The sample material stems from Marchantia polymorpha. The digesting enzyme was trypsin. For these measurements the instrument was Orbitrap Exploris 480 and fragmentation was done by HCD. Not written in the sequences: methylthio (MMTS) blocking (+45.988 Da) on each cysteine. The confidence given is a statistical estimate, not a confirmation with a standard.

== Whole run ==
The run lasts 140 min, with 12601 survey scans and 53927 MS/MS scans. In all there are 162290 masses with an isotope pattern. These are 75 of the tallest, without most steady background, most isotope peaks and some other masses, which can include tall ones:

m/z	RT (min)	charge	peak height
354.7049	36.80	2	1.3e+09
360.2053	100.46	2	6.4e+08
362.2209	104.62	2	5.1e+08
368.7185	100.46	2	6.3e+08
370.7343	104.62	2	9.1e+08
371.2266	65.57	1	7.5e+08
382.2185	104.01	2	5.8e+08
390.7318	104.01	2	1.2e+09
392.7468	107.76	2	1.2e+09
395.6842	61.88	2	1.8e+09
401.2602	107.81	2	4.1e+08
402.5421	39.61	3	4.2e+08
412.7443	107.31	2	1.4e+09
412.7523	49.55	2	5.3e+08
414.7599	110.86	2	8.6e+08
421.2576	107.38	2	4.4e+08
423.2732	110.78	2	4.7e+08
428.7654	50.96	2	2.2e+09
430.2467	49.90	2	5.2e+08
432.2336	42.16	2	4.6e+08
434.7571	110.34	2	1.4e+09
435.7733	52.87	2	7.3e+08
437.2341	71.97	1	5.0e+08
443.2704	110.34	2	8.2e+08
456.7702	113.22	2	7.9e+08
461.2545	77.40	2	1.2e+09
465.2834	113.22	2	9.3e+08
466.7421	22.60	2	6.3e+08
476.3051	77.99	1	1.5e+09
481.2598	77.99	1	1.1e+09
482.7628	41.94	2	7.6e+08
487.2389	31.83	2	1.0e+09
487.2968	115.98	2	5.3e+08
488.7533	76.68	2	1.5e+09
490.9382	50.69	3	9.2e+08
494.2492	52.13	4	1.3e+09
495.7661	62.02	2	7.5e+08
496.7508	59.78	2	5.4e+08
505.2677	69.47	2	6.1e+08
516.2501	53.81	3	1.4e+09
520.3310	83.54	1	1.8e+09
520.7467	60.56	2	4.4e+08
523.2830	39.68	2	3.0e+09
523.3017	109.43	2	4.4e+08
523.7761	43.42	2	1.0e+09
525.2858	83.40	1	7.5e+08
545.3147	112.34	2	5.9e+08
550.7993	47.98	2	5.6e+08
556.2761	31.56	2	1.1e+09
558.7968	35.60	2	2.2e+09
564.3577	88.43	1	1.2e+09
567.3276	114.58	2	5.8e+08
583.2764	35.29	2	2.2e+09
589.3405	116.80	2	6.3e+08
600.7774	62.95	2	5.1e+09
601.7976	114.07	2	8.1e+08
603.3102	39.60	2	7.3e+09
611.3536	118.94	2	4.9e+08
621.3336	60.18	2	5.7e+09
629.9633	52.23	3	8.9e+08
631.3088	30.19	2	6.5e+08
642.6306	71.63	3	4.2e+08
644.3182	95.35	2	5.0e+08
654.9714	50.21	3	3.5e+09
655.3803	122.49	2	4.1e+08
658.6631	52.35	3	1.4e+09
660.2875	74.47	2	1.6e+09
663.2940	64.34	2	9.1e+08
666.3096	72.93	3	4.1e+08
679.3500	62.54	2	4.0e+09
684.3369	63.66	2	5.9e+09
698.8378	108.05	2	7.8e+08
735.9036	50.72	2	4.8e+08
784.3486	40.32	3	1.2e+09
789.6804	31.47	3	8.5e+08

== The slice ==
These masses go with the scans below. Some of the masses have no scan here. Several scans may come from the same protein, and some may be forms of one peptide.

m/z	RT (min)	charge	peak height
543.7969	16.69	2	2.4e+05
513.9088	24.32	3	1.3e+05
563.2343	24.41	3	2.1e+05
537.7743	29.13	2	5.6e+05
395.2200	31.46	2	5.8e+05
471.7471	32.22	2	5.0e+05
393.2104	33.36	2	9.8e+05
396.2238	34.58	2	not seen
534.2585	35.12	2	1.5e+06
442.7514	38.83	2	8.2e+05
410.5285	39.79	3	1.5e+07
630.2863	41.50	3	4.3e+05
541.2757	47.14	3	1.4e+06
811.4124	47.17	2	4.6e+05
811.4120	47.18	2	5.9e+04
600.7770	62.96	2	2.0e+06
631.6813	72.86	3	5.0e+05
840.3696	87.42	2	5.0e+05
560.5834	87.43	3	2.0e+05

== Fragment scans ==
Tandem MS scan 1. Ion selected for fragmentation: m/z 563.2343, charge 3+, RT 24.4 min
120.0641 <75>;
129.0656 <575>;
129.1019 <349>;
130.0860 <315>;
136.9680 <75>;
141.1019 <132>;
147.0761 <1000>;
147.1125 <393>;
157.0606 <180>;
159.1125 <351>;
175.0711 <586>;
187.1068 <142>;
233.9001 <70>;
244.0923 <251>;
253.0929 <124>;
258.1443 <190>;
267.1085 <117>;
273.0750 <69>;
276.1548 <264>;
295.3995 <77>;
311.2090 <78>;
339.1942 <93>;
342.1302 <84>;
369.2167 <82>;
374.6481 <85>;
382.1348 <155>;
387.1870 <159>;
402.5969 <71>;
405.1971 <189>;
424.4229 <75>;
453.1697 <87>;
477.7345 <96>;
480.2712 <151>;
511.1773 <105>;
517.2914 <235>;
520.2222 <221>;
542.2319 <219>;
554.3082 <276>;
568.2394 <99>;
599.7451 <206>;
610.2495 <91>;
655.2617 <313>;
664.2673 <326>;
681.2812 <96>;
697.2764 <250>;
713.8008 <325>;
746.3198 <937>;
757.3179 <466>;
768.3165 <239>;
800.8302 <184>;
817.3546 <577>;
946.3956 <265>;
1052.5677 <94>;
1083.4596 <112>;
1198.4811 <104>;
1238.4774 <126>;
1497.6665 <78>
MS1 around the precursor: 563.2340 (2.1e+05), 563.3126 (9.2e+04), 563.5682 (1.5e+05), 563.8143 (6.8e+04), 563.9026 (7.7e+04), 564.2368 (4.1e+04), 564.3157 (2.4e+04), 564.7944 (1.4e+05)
Proposed sequence: SSSVEDHEAPEDEEK (confidence 0.99)
Assigned peaks:
147.11  y(1)
276.15  y(2)
405.20  y(3)
520.22  y(4)
746.32  y(6)
817.35  y(7)
946.40  y(8)
1083.46  y(9)
542.23  y(9)^2
1198.48  y(10)
599.75  y(10)^2
664.27  y(11)^2
713.80  y(12)^2
757.32  y(13)^2
800.83  y(14)^2
175.07  b(2)
129.10  y(1)-H2O
130.09  y(1)-NH3
258.14  y(2)-H2O
387.19  y(3)-H2O
655.26  y(11)-H2O^2
157.06  b(2)-H2O
244.09  b(3)-H2O
147.08  a(2)
159.11  int SV-CO
187.11  int SV
253.09  int DH
267.11  int HE
342.13  int PED
382.13  int EDH
453.17  int DHEA
511.18  int EDHE

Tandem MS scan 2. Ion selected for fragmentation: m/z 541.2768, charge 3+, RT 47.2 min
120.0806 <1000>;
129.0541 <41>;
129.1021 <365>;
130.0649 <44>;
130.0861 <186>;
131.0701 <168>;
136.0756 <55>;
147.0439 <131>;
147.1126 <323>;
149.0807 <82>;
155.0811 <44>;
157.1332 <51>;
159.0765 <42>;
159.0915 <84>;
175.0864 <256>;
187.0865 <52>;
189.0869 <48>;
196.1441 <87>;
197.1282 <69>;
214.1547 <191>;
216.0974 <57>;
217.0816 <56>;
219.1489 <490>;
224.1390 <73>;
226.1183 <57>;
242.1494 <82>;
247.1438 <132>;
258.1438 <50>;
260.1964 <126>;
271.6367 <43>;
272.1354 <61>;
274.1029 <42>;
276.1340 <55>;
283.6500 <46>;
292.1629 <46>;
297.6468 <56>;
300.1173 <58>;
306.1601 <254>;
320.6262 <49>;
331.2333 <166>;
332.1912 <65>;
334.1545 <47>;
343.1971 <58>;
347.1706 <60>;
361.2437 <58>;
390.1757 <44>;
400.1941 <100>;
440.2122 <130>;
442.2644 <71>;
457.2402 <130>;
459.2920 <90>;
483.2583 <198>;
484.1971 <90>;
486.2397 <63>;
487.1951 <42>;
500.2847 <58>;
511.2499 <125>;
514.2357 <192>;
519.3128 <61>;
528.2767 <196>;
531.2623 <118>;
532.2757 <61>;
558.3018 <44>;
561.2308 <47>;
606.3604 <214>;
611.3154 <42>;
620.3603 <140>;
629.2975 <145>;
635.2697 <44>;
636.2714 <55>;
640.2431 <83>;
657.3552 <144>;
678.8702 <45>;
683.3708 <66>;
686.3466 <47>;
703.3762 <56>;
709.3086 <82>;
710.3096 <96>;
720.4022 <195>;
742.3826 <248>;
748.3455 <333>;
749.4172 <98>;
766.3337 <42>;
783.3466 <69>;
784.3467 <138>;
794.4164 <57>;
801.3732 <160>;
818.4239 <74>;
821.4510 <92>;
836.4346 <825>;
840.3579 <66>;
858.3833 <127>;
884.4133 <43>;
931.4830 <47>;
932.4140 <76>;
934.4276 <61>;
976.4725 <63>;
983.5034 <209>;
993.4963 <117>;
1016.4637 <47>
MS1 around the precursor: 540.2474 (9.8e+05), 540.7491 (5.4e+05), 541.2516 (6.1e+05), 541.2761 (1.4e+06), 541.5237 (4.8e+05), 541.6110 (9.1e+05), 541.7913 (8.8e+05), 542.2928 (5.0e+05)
Proposed sequence: KVDNATGDTNFQALK (confidence 0.99)
Assigned peaks:
147.11  y(1)
260.20  y(2)
331.23  y(3)
459.29  y(4)
606.36  y(5)
720.40  y(6)
821.45  y(7)
993.50  y(9)
343.20  b(3)
457.24  b(4)
528.28  b(5)
686.35  b(7)
801.37  b(8)
1016.46  b(10)
129.10  y(1)-H2O
130.09  y(1)-NH3
442.26  y(4)-NH3
703.38  y(6)-NH3
976.47  y(9)-NH3
440.21  b(4)-NH3
511.25  b(5)-NH3
611.32  b(6)-H2O
306.16  b(6)-H2O^2
784.35  b(8)-NH3
884.41  b(9)-H2O
500.28  a(5)
274.10  int TGD
347.17  int FQA
390.18  int NFQ
120.08  imm. F
Probable second peptide in the scan: VFSETGTTLK, 2+, precursor 541.79. Ions: b(2) 247.14, y(3) 361.24, y(5) 519.31, y(6) 620.36, y(8) 836.43, y(9) 983.50

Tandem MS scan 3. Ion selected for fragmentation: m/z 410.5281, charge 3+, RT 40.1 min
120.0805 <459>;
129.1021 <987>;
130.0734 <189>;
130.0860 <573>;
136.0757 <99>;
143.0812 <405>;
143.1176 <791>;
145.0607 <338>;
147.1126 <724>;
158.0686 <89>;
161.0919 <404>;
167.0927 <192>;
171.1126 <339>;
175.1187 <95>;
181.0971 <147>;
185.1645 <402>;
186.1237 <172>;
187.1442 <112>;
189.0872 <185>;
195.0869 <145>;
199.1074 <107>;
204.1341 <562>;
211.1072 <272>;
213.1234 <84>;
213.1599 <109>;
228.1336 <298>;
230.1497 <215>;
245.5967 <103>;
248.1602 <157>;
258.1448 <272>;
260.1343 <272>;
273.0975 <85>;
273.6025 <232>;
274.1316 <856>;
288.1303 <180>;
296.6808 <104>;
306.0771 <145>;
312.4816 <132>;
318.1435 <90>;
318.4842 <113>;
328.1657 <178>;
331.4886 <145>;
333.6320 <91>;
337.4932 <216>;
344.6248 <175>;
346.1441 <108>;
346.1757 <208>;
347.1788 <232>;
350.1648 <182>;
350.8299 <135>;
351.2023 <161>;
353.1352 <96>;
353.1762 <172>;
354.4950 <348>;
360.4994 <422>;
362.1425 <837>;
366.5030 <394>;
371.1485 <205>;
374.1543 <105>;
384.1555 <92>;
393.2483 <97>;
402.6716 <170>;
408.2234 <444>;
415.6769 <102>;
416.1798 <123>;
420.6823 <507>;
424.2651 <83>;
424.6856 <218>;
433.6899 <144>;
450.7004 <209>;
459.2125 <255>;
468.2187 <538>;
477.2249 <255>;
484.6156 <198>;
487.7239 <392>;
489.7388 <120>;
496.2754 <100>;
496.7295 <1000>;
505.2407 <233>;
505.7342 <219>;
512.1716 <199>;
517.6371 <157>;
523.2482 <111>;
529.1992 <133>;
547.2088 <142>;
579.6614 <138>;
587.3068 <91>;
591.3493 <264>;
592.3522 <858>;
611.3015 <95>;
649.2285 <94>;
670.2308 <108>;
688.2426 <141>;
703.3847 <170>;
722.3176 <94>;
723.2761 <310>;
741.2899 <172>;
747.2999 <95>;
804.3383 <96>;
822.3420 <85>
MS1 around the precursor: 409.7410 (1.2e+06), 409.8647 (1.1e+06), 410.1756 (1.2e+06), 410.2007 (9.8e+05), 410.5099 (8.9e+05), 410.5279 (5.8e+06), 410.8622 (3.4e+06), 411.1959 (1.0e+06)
Proposed sequence: unidentified

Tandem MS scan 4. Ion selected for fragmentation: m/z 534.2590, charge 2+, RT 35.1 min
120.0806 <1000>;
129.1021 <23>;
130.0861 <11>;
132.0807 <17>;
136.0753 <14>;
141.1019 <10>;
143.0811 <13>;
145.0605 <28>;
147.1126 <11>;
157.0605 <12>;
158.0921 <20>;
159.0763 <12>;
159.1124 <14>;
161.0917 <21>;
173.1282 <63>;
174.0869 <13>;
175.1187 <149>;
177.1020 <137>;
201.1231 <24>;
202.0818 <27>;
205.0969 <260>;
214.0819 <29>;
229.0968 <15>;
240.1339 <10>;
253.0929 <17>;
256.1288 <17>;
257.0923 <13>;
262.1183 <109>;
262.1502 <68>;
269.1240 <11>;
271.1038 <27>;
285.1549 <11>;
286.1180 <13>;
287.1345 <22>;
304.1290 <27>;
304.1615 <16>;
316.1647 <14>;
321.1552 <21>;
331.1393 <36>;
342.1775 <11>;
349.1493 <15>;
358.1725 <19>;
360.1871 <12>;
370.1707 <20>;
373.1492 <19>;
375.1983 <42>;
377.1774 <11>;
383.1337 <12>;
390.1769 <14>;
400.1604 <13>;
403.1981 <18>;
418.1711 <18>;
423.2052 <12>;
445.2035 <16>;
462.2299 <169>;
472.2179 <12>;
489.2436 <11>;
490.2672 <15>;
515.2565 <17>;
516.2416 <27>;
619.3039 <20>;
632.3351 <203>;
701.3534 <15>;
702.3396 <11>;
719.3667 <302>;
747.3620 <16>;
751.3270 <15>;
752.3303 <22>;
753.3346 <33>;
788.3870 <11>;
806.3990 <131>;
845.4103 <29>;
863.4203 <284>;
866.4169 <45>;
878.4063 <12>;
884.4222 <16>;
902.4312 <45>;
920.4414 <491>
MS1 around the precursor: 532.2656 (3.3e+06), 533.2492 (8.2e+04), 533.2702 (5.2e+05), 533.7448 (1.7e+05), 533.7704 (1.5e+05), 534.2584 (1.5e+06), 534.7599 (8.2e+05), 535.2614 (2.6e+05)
Proposed sequence: FGGSSVASAER (confidence 0.99)
Assigned peaks:
175.12  y(1)
304.16  y(2)
375.20  y(3)
462.23  y(4)
632.34  y(6)
719.37  y(7)
360.19  y(7)^2
806.40  y(8)
863.42  y(9)
920.44  y(10)
205.10  b(2)
262.12  b(3)
349.15  b(4)
158.09  y(1)-NH3
287.13  y(2)-NH3
358.17  y(3)-NH3
445.20  y(4)-NH3
515.26  y(5)-H2O
516.24  y(5)-NH3
701.35  y(7)-H2O
702.34  y(7)-NH3
788.39  y(8)-H2O
845.41  y(9)-H2O
423.21  y(9)-H2O^2
902.43  y(10)-H2O
331.14  b(4)-H2O
418.17  b(5)-H2O
177.10  a(2)
321.16  a(4)
145.06  int GS
159.08  int AS
202.08  int GGS
120.08  imm. F

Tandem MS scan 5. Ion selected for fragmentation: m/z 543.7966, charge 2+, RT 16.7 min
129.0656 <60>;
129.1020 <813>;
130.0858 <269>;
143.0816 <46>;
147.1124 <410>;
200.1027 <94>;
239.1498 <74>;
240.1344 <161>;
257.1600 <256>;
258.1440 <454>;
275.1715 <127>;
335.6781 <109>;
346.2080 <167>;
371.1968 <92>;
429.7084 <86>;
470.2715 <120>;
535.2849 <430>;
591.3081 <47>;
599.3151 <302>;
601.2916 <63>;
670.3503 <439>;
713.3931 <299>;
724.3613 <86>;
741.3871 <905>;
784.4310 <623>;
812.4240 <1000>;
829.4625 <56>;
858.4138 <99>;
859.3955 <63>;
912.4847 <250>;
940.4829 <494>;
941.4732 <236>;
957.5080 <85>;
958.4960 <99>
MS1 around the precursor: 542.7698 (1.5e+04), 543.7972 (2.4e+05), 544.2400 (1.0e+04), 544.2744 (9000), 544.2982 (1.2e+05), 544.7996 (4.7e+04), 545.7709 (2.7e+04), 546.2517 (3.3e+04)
Proposed sequence: RIAEEAAAQK (confidence 0.95)
Assigned peaks:
147.11  y(1)
275.17  y(2)
346.21  y(3)
470.27  b(4)
599.32  b(5)
670.35  b(6)
335.68  b(6)^2
741.39  b(7)
371.20  b(7)^2
812.42  b(8)
940.48  b(9)
129.10  y(1)-H2O
130.09  y(1)-NH3
257.16  y(2)-H2O
258.14  y(2)-NH3
912.48  y(9)-H2O
724.36  b(7)-NH3
713.39  a(7)
784.43  a(8)
535.28  p-NH3^2
143.08  int AA
200.10  int AQ

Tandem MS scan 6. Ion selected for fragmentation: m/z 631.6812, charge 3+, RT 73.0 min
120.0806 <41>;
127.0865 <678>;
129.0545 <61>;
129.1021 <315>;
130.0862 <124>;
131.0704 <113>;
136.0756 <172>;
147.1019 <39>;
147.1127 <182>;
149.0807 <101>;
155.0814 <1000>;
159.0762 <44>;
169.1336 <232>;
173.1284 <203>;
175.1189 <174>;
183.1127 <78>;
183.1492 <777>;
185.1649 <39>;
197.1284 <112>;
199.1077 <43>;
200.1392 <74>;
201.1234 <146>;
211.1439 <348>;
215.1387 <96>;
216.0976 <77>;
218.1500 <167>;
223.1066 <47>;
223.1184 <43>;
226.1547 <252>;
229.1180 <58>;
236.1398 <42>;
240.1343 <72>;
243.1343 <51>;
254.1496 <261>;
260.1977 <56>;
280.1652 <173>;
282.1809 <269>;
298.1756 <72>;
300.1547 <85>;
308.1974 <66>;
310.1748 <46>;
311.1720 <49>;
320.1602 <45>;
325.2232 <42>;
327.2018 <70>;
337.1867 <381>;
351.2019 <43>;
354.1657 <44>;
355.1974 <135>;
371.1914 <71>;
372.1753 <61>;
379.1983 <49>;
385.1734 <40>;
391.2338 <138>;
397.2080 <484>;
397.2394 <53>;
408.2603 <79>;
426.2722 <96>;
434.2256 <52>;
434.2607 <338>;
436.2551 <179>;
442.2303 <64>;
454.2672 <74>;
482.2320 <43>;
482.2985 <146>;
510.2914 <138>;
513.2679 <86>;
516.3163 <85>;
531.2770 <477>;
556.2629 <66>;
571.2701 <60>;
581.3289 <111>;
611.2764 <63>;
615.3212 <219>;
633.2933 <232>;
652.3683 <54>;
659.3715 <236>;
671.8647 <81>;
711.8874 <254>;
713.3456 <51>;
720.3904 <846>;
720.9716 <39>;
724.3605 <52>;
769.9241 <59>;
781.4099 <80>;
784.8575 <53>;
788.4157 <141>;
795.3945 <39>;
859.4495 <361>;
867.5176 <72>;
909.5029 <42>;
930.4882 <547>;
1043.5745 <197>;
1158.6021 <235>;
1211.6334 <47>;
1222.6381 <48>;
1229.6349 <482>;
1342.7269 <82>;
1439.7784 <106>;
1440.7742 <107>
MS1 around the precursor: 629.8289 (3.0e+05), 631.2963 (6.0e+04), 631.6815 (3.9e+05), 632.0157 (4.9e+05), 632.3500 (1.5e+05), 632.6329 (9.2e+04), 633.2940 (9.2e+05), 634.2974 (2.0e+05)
Proposed sequence: GPVTVPIADLAAEKPSEAK (confidence 0.99)
Assigned peaks:
147.11  y(1)
218.15  y(2)
434.23  y(4)
531.28  y(5)
659.37  y(6)
788.42  y(7)
859.45  y(8)
930.49  y(9)
1043.57  y(10)
1158.60  y(11)
1229.63  y(12)
615.32  y(12)^2
1342.73  y(13)
671.86  y(13)^2
1439.78  y(14)
720.39  y(14)^2
769.92  y(15)^2
155.08  b(2)
254.15  b(3)
355.20  b(4)
454.27  b(5)
129.10  y(1)-H2O
130.09  y(1)-NH3
200.14  y(2)-H2O
201.12  y(2)-NH3
513.27  y(5)-H2O
1211.63  y(12)-H2O
909.50  y(18)-H2O^2
236.14  b(3)-H2O
337.19  b(4)-H2O
436.26  b(5)-H2O
127.09  a(2)
226.15  a(3)
327.20  a(4)
426.27  a(5)
169.13  int PV-CO
183.15  int PI-CO
197.13  int PV
211.14  int PI
229.12  int DL
280.17  int PVT-H2O
282.18  int PIA
298.18  int PVT
300.15  int IAD
371.19  int ADLA
385.17  int PSEA
397.21  int PIAD
442.23  int EKPS
510.29  int PIADL
581.33  int PIADLA
1440.77  y(14) M+1

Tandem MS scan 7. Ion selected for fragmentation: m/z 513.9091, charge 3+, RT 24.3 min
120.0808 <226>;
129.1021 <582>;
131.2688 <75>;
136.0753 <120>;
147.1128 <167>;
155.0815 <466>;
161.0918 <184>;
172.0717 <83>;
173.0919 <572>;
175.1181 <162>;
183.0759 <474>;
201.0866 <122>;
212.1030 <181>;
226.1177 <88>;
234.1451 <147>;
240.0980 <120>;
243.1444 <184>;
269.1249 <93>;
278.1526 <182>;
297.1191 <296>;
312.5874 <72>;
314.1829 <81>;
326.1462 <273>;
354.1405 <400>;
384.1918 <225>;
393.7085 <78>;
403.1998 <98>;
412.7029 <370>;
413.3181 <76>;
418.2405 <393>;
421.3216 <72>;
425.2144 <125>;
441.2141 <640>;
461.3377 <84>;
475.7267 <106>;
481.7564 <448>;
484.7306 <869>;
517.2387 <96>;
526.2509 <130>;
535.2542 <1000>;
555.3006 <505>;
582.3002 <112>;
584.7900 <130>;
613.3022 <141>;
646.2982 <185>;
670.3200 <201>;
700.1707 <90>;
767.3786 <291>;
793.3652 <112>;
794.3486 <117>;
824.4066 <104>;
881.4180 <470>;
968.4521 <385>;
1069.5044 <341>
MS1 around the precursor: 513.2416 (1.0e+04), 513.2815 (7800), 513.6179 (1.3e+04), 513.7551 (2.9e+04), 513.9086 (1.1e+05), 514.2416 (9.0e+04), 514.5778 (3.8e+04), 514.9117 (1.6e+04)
Proposed sequence: EAGGGVTSGGPDHGSVR (confidence 0.99)
Assigned peaks:
175.12  y(1)
418.24  y(4)
555.30  y(5)
278.15  y(5)^2
670.32  y(6)
767.38  y(7)
384.19  y(7)^2
824.41  y(8)
412.70  y(8)^2
881.42  y(9)
441.21  y(9)^2
968.45  y(10)
484.73  y(10)^2
1069.50  y(11)
535.25  y(11)^2
584.79  y(12)^2
613.30  y(13)^2
201.09  b(2)
475.73  y(10)-H2O^2
526.25  y(11)-H2O^2
183.08  b(2)-H2O
240.10  b(3)-H2O
297.12  b(4)-H2O
354.14  b(5)-H2O
173.09  a(2)
155.08  int GP
172.07  int GGG
212.10  int GGP

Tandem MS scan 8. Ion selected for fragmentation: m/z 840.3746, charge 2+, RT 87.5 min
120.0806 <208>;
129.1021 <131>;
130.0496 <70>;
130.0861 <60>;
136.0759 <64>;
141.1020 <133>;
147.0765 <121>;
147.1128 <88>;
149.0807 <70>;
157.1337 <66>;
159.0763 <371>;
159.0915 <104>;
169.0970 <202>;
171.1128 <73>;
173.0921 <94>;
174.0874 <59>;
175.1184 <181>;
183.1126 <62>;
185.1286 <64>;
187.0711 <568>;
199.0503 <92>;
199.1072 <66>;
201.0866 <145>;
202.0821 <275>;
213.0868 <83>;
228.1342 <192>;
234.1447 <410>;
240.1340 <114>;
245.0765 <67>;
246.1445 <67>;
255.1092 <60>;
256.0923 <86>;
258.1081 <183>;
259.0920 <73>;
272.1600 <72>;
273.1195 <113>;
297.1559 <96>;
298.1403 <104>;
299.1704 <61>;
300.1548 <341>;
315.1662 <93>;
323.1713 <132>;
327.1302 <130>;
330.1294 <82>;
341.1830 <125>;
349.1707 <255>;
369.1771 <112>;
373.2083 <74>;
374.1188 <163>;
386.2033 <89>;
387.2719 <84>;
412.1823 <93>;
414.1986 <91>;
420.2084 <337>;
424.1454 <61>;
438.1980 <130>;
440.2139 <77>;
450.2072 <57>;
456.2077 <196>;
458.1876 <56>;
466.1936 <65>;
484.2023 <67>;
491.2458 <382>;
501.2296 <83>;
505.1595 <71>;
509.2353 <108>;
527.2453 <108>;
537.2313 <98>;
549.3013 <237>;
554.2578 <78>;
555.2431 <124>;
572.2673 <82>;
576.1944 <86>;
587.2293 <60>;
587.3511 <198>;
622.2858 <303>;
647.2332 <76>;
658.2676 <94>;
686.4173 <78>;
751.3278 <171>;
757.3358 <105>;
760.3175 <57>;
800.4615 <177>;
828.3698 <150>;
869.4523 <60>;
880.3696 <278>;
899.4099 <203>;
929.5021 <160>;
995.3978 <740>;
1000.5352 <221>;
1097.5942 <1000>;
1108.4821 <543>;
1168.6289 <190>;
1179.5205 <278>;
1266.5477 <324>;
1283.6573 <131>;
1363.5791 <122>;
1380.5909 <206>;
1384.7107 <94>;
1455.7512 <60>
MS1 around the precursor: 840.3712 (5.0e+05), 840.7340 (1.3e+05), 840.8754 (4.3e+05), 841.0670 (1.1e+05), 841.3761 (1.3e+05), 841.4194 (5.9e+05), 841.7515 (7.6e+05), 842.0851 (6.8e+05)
Proposed sequence: DALNSAIDEEMAADSK (confidence 0.99)
Assigned peaks:
147.11  y(1)
234.14  y(2)
349.17  y(3)
420.21  y(4)
491.25  y(5)
622.29  y(6)
751.33  y(7)
880.37  y(8)
995.40  y(9)
1108.48  y(10)
1179.52  y(11)
1266.55  y(12)
1380.59  y(13)
187.07  b(2)
300.15  b(3)
414.20  b(4)
501.23  b(5)
572.27  b(6)
129.10  y(1)-H2O
130.09  y(1)-NH3
484.20  b(5)-NH3
554.26  b(6)-H2O
555.24  b(6)-NH3
159.08  a(2)
272.16  a(3)
386.20  a(4)
157.13  int AL-CO
174.09  int NS-CO
185.13  int AL
202.08  int NS
228.13  int LN
245.08  int DE
255.11  int NSA-H2O
258.11  int AAD
259.09  int EE
273.12  int NSA
297.16  int LNS-H2O
299.17  int ALN
315.17  int LNS
374.12  int DEE
505.16  int DEEM

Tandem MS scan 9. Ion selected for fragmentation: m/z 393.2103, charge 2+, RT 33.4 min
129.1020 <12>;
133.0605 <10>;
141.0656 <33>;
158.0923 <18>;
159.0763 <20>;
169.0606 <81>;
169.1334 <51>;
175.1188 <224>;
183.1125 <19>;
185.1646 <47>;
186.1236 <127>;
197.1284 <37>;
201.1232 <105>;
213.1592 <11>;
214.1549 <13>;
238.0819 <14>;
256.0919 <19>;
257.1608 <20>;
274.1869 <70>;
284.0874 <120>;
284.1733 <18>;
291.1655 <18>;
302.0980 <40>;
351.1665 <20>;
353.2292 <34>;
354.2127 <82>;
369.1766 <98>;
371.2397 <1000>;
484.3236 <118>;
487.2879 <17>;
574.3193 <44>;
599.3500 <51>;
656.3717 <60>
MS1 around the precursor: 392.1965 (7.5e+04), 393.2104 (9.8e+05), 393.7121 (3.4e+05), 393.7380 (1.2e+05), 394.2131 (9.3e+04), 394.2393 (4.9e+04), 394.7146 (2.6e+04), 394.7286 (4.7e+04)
Proposed sequence: EGDIPVR (confidence 0.99)
Assigned peaks:
175.12  y(1)
274.19  y(2)
371.24  y(3)
484.32  y(4)
599.35  y(5)
656.37  y(6)
302.10  b(3)
158.09  y(1)-NH3
257.16  y(2)-NH3
353.23  y(3)-H2O
354.21  y(3)-NH3
169.06  b(2)-H2O
284.09  b(3)-H2O
159.08  a(2)
169.13  int PV-CO
197.13  int PV

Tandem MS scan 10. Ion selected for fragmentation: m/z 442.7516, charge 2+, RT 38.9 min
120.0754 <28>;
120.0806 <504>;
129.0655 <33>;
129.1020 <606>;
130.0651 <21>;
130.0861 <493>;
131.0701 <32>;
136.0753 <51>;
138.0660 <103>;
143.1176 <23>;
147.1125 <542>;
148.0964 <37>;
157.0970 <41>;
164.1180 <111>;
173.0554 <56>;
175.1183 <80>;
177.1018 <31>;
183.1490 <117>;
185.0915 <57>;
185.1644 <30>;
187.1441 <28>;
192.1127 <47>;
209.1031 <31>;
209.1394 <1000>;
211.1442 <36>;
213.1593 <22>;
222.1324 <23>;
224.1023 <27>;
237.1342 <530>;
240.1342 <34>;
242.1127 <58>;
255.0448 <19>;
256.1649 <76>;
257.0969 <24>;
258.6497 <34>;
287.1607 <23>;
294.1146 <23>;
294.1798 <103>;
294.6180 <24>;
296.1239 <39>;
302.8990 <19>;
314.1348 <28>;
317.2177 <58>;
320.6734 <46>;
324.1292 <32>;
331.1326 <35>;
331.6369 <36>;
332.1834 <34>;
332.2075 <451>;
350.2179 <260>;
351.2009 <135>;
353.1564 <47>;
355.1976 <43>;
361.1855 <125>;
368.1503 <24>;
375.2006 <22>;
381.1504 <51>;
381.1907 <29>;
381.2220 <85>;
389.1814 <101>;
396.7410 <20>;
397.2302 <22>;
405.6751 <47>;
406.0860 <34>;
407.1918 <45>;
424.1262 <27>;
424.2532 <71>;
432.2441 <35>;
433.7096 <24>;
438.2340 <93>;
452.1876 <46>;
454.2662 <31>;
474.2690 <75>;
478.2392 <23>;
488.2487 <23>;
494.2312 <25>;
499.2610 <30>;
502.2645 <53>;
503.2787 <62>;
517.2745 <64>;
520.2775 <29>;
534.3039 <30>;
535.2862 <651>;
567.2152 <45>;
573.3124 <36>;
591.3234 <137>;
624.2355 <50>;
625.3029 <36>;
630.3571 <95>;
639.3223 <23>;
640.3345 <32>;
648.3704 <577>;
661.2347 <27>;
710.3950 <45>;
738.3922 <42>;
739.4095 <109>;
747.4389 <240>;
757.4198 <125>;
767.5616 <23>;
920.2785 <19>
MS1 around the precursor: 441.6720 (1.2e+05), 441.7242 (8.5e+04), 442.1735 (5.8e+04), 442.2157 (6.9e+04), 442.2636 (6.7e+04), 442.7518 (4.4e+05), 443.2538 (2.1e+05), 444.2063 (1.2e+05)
Proposed sequence: HVLPSGFK (confidence 0.99)
Assigned peaks:
147.11  y(1)
294.18  y(2)
351.20  y(3)
438.23  y(4)
535.29  y(5)
648.37  y(6)
747.44  y(7)
237.13  b(2)
350.22  b(3)
534.30  b(5)
591.32  b(6)
738.39  b(7)
129.10  y(1)-H2O
130.09  y(1)-NH3
517.27  y(5)-H2O
630.36  y(6)-H2O
332.21  b(3)-H2O
258.65  b(5)-H2O^2
573.31  b(6)-H2O
287.16  b(6)-H2O^2
209.14  a(2)
710.40  a(7)
157.10  int PS-CO
183.15  int LP-CO
185.09  int PS
185.16  int VL-CO
211.14  int LP
213.16  int VL
224.10  int PSG-H2O
242.11  int PSG
355.20  int LPSG
389.18  int PSGF
120.08  imm. F

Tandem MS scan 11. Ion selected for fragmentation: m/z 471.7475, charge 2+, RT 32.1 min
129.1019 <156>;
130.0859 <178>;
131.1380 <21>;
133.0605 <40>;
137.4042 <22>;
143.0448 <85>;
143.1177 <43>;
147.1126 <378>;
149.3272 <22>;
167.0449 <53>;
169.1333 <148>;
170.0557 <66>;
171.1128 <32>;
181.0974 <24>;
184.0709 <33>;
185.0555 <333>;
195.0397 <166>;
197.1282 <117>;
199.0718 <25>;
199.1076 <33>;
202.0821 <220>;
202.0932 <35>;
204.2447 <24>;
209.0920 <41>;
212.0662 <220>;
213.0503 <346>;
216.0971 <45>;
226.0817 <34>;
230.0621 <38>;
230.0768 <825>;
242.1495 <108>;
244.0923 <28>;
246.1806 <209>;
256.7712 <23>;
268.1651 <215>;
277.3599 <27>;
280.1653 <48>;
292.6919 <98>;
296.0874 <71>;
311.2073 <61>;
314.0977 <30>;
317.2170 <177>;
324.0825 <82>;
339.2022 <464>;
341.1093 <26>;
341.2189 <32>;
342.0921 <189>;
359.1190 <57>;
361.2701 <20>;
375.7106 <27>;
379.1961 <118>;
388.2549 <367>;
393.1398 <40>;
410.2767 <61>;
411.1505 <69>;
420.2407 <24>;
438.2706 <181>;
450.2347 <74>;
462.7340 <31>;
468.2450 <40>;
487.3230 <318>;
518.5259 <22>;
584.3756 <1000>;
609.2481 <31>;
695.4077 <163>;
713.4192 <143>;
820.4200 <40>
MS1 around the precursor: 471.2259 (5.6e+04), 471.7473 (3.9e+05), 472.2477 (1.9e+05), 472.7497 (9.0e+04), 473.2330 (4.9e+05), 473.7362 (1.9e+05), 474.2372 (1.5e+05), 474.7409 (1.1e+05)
Proposed sequence: DNEPVAAVK (confidence 0.99)
Assigned peaks:
147.11  y(1)
246.18  y(2)
317.22  y(3)
388.25  y(4)
487.32  y(5)
584.38  y(6)
292.69  y(6)^2
713.42  y(7)
230.08  b(2)
359.12  b(3)
129.10  y(1)-H2O
130.09  y(1)-NH3
695.41  y(7)-H2O
212.07  b(2)-H2O
213.05  b(2)-NH3
341.11  b(3)-H2O
342.09  b(3)-NH3
609.25  b(6)-NH3
202.08  a(2)
143.12  int VA-CO
169.13  int PV-CO
171.11  int VA
197.13  int PV
216.10  int NE-CO
226.08  int NE-H2O
242.15  int VAA
244.09  int NE
268.17  int PVA
339.20  int PVAA
341.22  int VAAV
438.27  int PVAAV

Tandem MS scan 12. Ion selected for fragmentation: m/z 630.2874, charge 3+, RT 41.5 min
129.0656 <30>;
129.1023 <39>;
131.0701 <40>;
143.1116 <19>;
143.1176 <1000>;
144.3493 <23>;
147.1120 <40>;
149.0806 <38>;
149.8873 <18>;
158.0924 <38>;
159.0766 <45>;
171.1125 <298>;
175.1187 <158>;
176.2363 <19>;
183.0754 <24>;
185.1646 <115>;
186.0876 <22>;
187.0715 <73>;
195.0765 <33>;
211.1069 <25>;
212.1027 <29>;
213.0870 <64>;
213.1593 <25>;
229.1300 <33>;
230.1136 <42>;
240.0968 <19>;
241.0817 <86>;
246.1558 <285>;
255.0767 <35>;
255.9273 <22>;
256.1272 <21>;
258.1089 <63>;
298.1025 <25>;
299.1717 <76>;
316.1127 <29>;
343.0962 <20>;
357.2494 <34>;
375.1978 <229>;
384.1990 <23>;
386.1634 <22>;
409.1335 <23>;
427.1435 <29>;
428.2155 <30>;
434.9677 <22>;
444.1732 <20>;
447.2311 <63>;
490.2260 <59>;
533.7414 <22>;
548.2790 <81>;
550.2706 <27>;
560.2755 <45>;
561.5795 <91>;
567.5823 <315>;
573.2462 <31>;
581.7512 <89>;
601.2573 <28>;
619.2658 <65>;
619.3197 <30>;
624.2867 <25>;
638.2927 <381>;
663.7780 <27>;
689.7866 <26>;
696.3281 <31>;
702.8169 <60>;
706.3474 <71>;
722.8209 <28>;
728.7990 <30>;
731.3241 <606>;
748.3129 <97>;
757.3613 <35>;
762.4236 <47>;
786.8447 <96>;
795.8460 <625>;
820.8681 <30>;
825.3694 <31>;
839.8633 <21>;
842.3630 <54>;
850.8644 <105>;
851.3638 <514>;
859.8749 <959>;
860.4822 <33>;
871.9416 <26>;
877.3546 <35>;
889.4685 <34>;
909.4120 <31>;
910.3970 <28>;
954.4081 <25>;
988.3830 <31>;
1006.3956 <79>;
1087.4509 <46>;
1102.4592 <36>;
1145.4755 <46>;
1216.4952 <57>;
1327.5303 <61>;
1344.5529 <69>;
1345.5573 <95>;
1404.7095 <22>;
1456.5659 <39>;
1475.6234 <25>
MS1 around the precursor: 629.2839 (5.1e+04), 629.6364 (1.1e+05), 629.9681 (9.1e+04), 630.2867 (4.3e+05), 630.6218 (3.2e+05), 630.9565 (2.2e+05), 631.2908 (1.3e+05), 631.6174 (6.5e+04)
Proposed sequence: AVQEGEIREEEEDEAR (confidence 0.99)
Assigned peaks:
175.12  y(1)
246.16  y(2)
375.20  y(3)
490.23  y(4)
619.27  y(5)
748.31  y(6)
877.35  y(7)
1006.40  y(8)
581.75  y(9)^2
638.29  y(10)^2
702.82  y(11)^2
731.32  y(12)^2
795.85  y(13)^2
859.87  y(14)^2
909.41  y(15)^2
171.11  b(2)
299.17  b(3)
428.22  b(4)
158.09  y(1)-NH3
229.13  y(2)-NH3
601.26  y(5)-H2O
988.38  y(8)-H2O
1145.48  y(9)-NH3
786.84  y(13)-H2O^2
850.86  y(14)-H2O^2
851.36  y(14)-NH3^2
143.12  a(2)
624.29  p-H2O^3
159.08  int EG-CO
187.07  int EG
230.11  int QE-CO
240.10  int QE-H2O
258.11  int QE
298.10  int EGE-H2O
316.11  int EGE
444.17  int QEGE

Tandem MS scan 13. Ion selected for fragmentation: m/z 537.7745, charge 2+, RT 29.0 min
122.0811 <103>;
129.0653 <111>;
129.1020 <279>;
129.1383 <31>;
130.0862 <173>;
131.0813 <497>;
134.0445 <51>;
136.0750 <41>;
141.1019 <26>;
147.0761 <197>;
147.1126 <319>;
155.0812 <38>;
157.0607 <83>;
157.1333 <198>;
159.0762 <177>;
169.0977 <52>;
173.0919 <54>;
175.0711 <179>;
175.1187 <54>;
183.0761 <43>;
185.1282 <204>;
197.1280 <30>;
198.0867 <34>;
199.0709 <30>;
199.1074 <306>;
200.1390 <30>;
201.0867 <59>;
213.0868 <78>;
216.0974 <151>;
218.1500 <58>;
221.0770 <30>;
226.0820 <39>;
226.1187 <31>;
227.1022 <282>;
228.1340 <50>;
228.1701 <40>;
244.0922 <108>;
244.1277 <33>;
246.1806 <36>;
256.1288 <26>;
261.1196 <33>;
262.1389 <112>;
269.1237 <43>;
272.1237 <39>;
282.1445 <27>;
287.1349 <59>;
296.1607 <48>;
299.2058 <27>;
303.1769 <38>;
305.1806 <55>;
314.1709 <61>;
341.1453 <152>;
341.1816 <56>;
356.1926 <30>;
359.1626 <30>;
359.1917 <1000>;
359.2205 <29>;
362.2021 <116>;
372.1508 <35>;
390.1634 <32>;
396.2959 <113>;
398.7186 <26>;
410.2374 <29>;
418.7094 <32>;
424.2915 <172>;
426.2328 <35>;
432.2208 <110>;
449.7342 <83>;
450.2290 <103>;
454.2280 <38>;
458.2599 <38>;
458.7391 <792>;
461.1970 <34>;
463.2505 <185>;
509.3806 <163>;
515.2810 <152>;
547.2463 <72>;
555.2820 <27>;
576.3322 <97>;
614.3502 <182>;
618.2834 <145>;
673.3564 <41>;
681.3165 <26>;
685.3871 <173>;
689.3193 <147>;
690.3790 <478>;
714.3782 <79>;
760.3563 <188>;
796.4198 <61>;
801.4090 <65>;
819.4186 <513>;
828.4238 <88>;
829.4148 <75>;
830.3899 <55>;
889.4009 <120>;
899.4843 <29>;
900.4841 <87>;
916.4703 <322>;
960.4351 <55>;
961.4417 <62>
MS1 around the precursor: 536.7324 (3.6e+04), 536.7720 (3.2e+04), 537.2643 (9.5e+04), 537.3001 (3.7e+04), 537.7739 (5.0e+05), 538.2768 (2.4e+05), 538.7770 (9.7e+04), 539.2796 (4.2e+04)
Proposed sequence: SAPENLTGSAK (confidence 0.99)
Assigned peaks:
147.11  y(1)
218.15  y(2)
305.18  y(3)
362.20  y(4)
463.25  y(5)
576.33  y(6)
690.38  y(7)
819.42  y(8)
916.47  y(9)
458.74  y(9)^2
159.08  b(2)
256.13  b(3)
129.10  y(1)-H2O
130.09  y(1)-NH3
200.14  y(2)-H2O
673.36  y(7)-NH3
801.41  y(8)-H2O
449.73  y(9)-H2O^2
450.23  y(9)-NH3^2
131.08  a(2)
228.13  a(3)
198.09  int GSA-H2O
216.10  int GSA
341.15  int PEN
359.19  int LTGS
454.23  int PENL
Probable second peptide in the scan: LAEAAADEAGR, 2+, precursor 537.26. Ions: y(1) 175.12, b(2) 185.13, y(3) 303.18, b(3) 314.17, y(4) 432.22, y(5) 547.25, y(6) 618.28, y(7) 689.32, y(8) 760.36, y(9) 889.40, y(10) 960.44

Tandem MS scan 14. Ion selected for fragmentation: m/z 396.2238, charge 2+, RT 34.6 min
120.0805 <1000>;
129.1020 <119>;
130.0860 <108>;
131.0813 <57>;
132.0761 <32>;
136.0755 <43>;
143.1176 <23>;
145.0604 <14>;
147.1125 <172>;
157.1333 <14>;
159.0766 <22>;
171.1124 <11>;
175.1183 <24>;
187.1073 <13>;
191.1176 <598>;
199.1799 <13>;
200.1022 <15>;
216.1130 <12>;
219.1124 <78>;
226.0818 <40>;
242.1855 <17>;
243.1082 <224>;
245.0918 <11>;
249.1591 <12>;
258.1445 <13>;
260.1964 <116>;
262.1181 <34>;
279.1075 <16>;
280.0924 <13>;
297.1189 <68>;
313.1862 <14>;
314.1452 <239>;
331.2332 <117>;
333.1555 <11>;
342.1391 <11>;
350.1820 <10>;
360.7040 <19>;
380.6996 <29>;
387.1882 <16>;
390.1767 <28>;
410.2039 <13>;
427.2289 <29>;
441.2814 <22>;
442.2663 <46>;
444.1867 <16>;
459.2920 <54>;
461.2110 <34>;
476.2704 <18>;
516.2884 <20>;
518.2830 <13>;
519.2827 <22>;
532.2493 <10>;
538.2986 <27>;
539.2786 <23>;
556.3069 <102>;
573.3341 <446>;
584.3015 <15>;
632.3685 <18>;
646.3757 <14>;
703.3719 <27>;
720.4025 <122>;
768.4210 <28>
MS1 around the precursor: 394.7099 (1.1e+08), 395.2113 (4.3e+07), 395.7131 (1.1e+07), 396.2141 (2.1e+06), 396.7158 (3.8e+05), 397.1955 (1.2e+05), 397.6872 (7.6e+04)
Proposed sequence: AFNQALK (confidence 0.99)
Assigned peaks:
147.11  y(1)
260.20  y(2)
331.23  y(3)
459.29  y(4)
573.33  y(5)
720.40  y(6)
360.70  y(6)^2
219.11  b(2)
333.16  b(3)
461.21  b(4)
532.25  b(5)
129.10  y(1)-H2O
130.09  y(1)-NH3
242.19  y(2)-H2O
441.28  y(4)-H2O
442.27  y(4)-NH3
556.31  y(5)-NH3
703.37  y(6)-NH3
444.19  b(4)-NH3
191.12  a(2)
200.10  int QA
243.11  int NQ
262.12  int FN
313.19  int QAL
314.15  int NQA
390.18  int FNQ
427.23  int NQAL
120.08  imm. F

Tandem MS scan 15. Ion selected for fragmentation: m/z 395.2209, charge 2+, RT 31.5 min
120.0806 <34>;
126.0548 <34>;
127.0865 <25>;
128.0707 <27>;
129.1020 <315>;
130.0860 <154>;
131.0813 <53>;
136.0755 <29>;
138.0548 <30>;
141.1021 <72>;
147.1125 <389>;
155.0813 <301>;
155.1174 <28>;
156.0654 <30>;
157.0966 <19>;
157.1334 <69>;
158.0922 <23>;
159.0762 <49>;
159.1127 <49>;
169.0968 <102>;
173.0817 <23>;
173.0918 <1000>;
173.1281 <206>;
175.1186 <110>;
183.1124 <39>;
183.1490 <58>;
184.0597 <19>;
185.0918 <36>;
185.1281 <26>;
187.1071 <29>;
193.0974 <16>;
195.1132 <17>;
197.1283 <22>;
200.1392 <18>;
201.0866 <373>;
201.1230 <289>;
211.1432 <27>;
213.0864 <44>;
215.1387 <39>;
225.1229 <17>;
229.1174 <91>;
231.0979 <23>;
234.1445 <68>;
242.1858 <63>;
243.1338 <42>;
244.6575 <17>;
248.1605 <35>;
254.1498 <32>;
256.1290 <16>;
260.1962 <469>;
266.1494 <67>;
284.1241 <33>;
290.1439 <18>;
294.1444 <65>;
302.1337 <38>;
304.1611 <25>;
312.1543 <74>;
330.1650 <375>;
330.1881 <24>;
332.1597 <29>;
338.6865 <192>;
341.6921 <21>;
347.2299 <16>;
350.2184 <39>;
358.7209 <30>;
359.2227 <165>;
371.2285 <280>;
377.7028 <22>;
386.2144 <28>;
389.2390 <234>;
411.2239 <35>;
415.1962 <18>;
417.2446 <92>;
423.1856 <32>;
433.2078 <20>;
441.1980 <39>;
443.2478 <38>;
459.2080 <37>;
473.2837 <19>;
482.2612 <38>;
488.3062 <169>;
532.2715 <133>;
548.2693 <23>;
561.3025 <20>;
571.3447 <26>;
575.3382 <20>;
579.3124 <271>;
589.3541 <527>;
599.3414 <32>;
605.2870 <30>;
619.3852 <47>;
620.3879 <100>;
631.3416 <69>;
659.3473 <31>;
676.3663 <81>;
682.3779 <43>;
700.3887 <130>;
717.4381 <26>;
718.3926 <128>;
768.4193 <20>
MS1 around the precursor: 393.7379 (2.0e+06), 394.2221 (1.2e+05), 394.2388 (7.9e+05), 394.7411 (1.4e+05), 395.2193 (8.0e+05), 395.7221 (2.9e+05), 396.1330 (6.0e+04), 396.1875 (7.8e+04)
Proposed sequence: AETVELK (confidence 0.99)
Assigned peaks:
147.11  y(1)
260.20  y(2)
389.24  y(3)
488.31  y(4)
244.66  y(4)^2
589.35  y(5)
718.39  y(6)
201.09  b(2)
302.13  b(3)
129.10  y(1)-H2O
130.09  y(1)-NH3
242.19  y(2)-H2O
371.23  y(3)-H2O
571.34  y(5)-H2O
700.39  y(6)-H2O
284.12  b(3)-H2O
173.09  a(2)
386.21  p-H2O^2
173.13  int TV-CO
183.11  int TV-H2O
201.12  int TV
213.09  int ET-H2O
215.14  int EL-CO
225.12  int EL-H2O
229.12  int VE
231.10  int ET
243.13  int EL
312.15  int ETV-H2O
330.17  int ETV
443.25  int TVEL
459.21  int ETVE

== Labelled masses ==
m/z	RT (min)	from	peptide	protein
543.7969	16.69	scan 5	RIAEEAAAQK	DnaJ homolog subfamily C member 2 (A0A176W0R4)
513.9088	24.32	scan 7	EAGGGVTSGGPDHGSVR	Serine/threonine-protein phosphatase 4 regulatory subunit 3-like central domain-containing protein (A0AAF6BXT1)
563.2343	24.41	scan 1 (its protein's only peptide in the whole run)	SSSVEDHEAPEDEEK	Enhancer of polycomb-like protein (A0A176VTR4) (rests on one peptide)
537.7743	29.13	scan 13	SAPENLTGSAK	Uncharacterized protein (A0A176W0C5)
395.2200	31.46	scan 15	AETVELK	NAC domain-containing protein (A0A176WDG2)
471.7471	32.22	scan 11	DNEPVAAVK	Uncharacterized protein (A0A176W0C5)
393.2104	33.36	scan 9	EGDIPVR	aspartate kinase (A0A176WGT5)
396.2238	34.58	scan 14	AFNQALK	Clp R domain-containing protein (A0A176VZ33)
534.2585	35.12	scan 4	FGGSSVASAER	aspartate kinase (A0A176WGT5)
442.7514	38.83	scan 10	HVLPSGFK	Ribosomal protein L32e (A0A176WNJ9)
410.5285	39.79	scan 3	not assigned	-
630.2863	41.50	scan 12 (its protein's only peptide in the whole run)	AVQEGEIREEEEDEAR	Alpha-1,3-glucosyltransferase (A0A176VS03) (rests on one peptide)
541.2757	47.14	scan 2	KVDNATGDTNFQALK	Clp R domain-containing protein (A0A176VZ33)
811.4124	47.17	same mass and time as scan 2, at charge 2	KVDNATGDTNFQALK	Clp R domain-containing protein (A0A176VZ33)
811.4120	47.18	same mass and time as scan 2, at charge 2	KVDNATGDTNFQALK	Clp R domain-containing protein (A0A176VZ33)
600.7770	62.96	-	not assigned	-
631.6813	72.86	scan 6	GPVTVPIADLAAEKPSEAK	NAC domain-containing protein (A0A176WDG2)
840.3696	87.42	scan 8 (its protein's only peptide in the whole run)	DALNSAIDEEMAADSK	Pyruvate dehydrogenase E1 component subunit beta (A0A176WNQ3) (rests on one peptide)
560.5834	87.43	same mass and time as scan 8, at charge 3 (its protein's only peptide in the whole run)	DALNSAIDEEMAADSK	Pyruvate dehydrogenase E1 component subunit beta (A0A176WNQ3) (rests on one peptide)

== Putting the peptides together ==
- Scans 2 and 14: 2 peptides of Clp R domain-containing protein (AXG93_4368s1120, A0A176VZ33). These scans cover residues 65-71 and 151-165 of its 913 residues.
- Scans 4 and 9: 2 peptides of aspartate kinase (AXG93_3415s1120, A0A176WGT5). These scans cover residues 110-120 and 378-384 of its 565 residues.
- Scans 6 and 15: 2 peptides of NAC domain-containing protein (AXG93_1962s1350, A0A176WDG2). These scans cover residues 437-455 and 462-468 of its 841 residues.
- Scans 11 and 13: 2 peptides of Uncharacterized protein (AXG93_1406s1120, A0A176W0C5). These scans cover residues 166-176 and 350-358 of its 393 residues.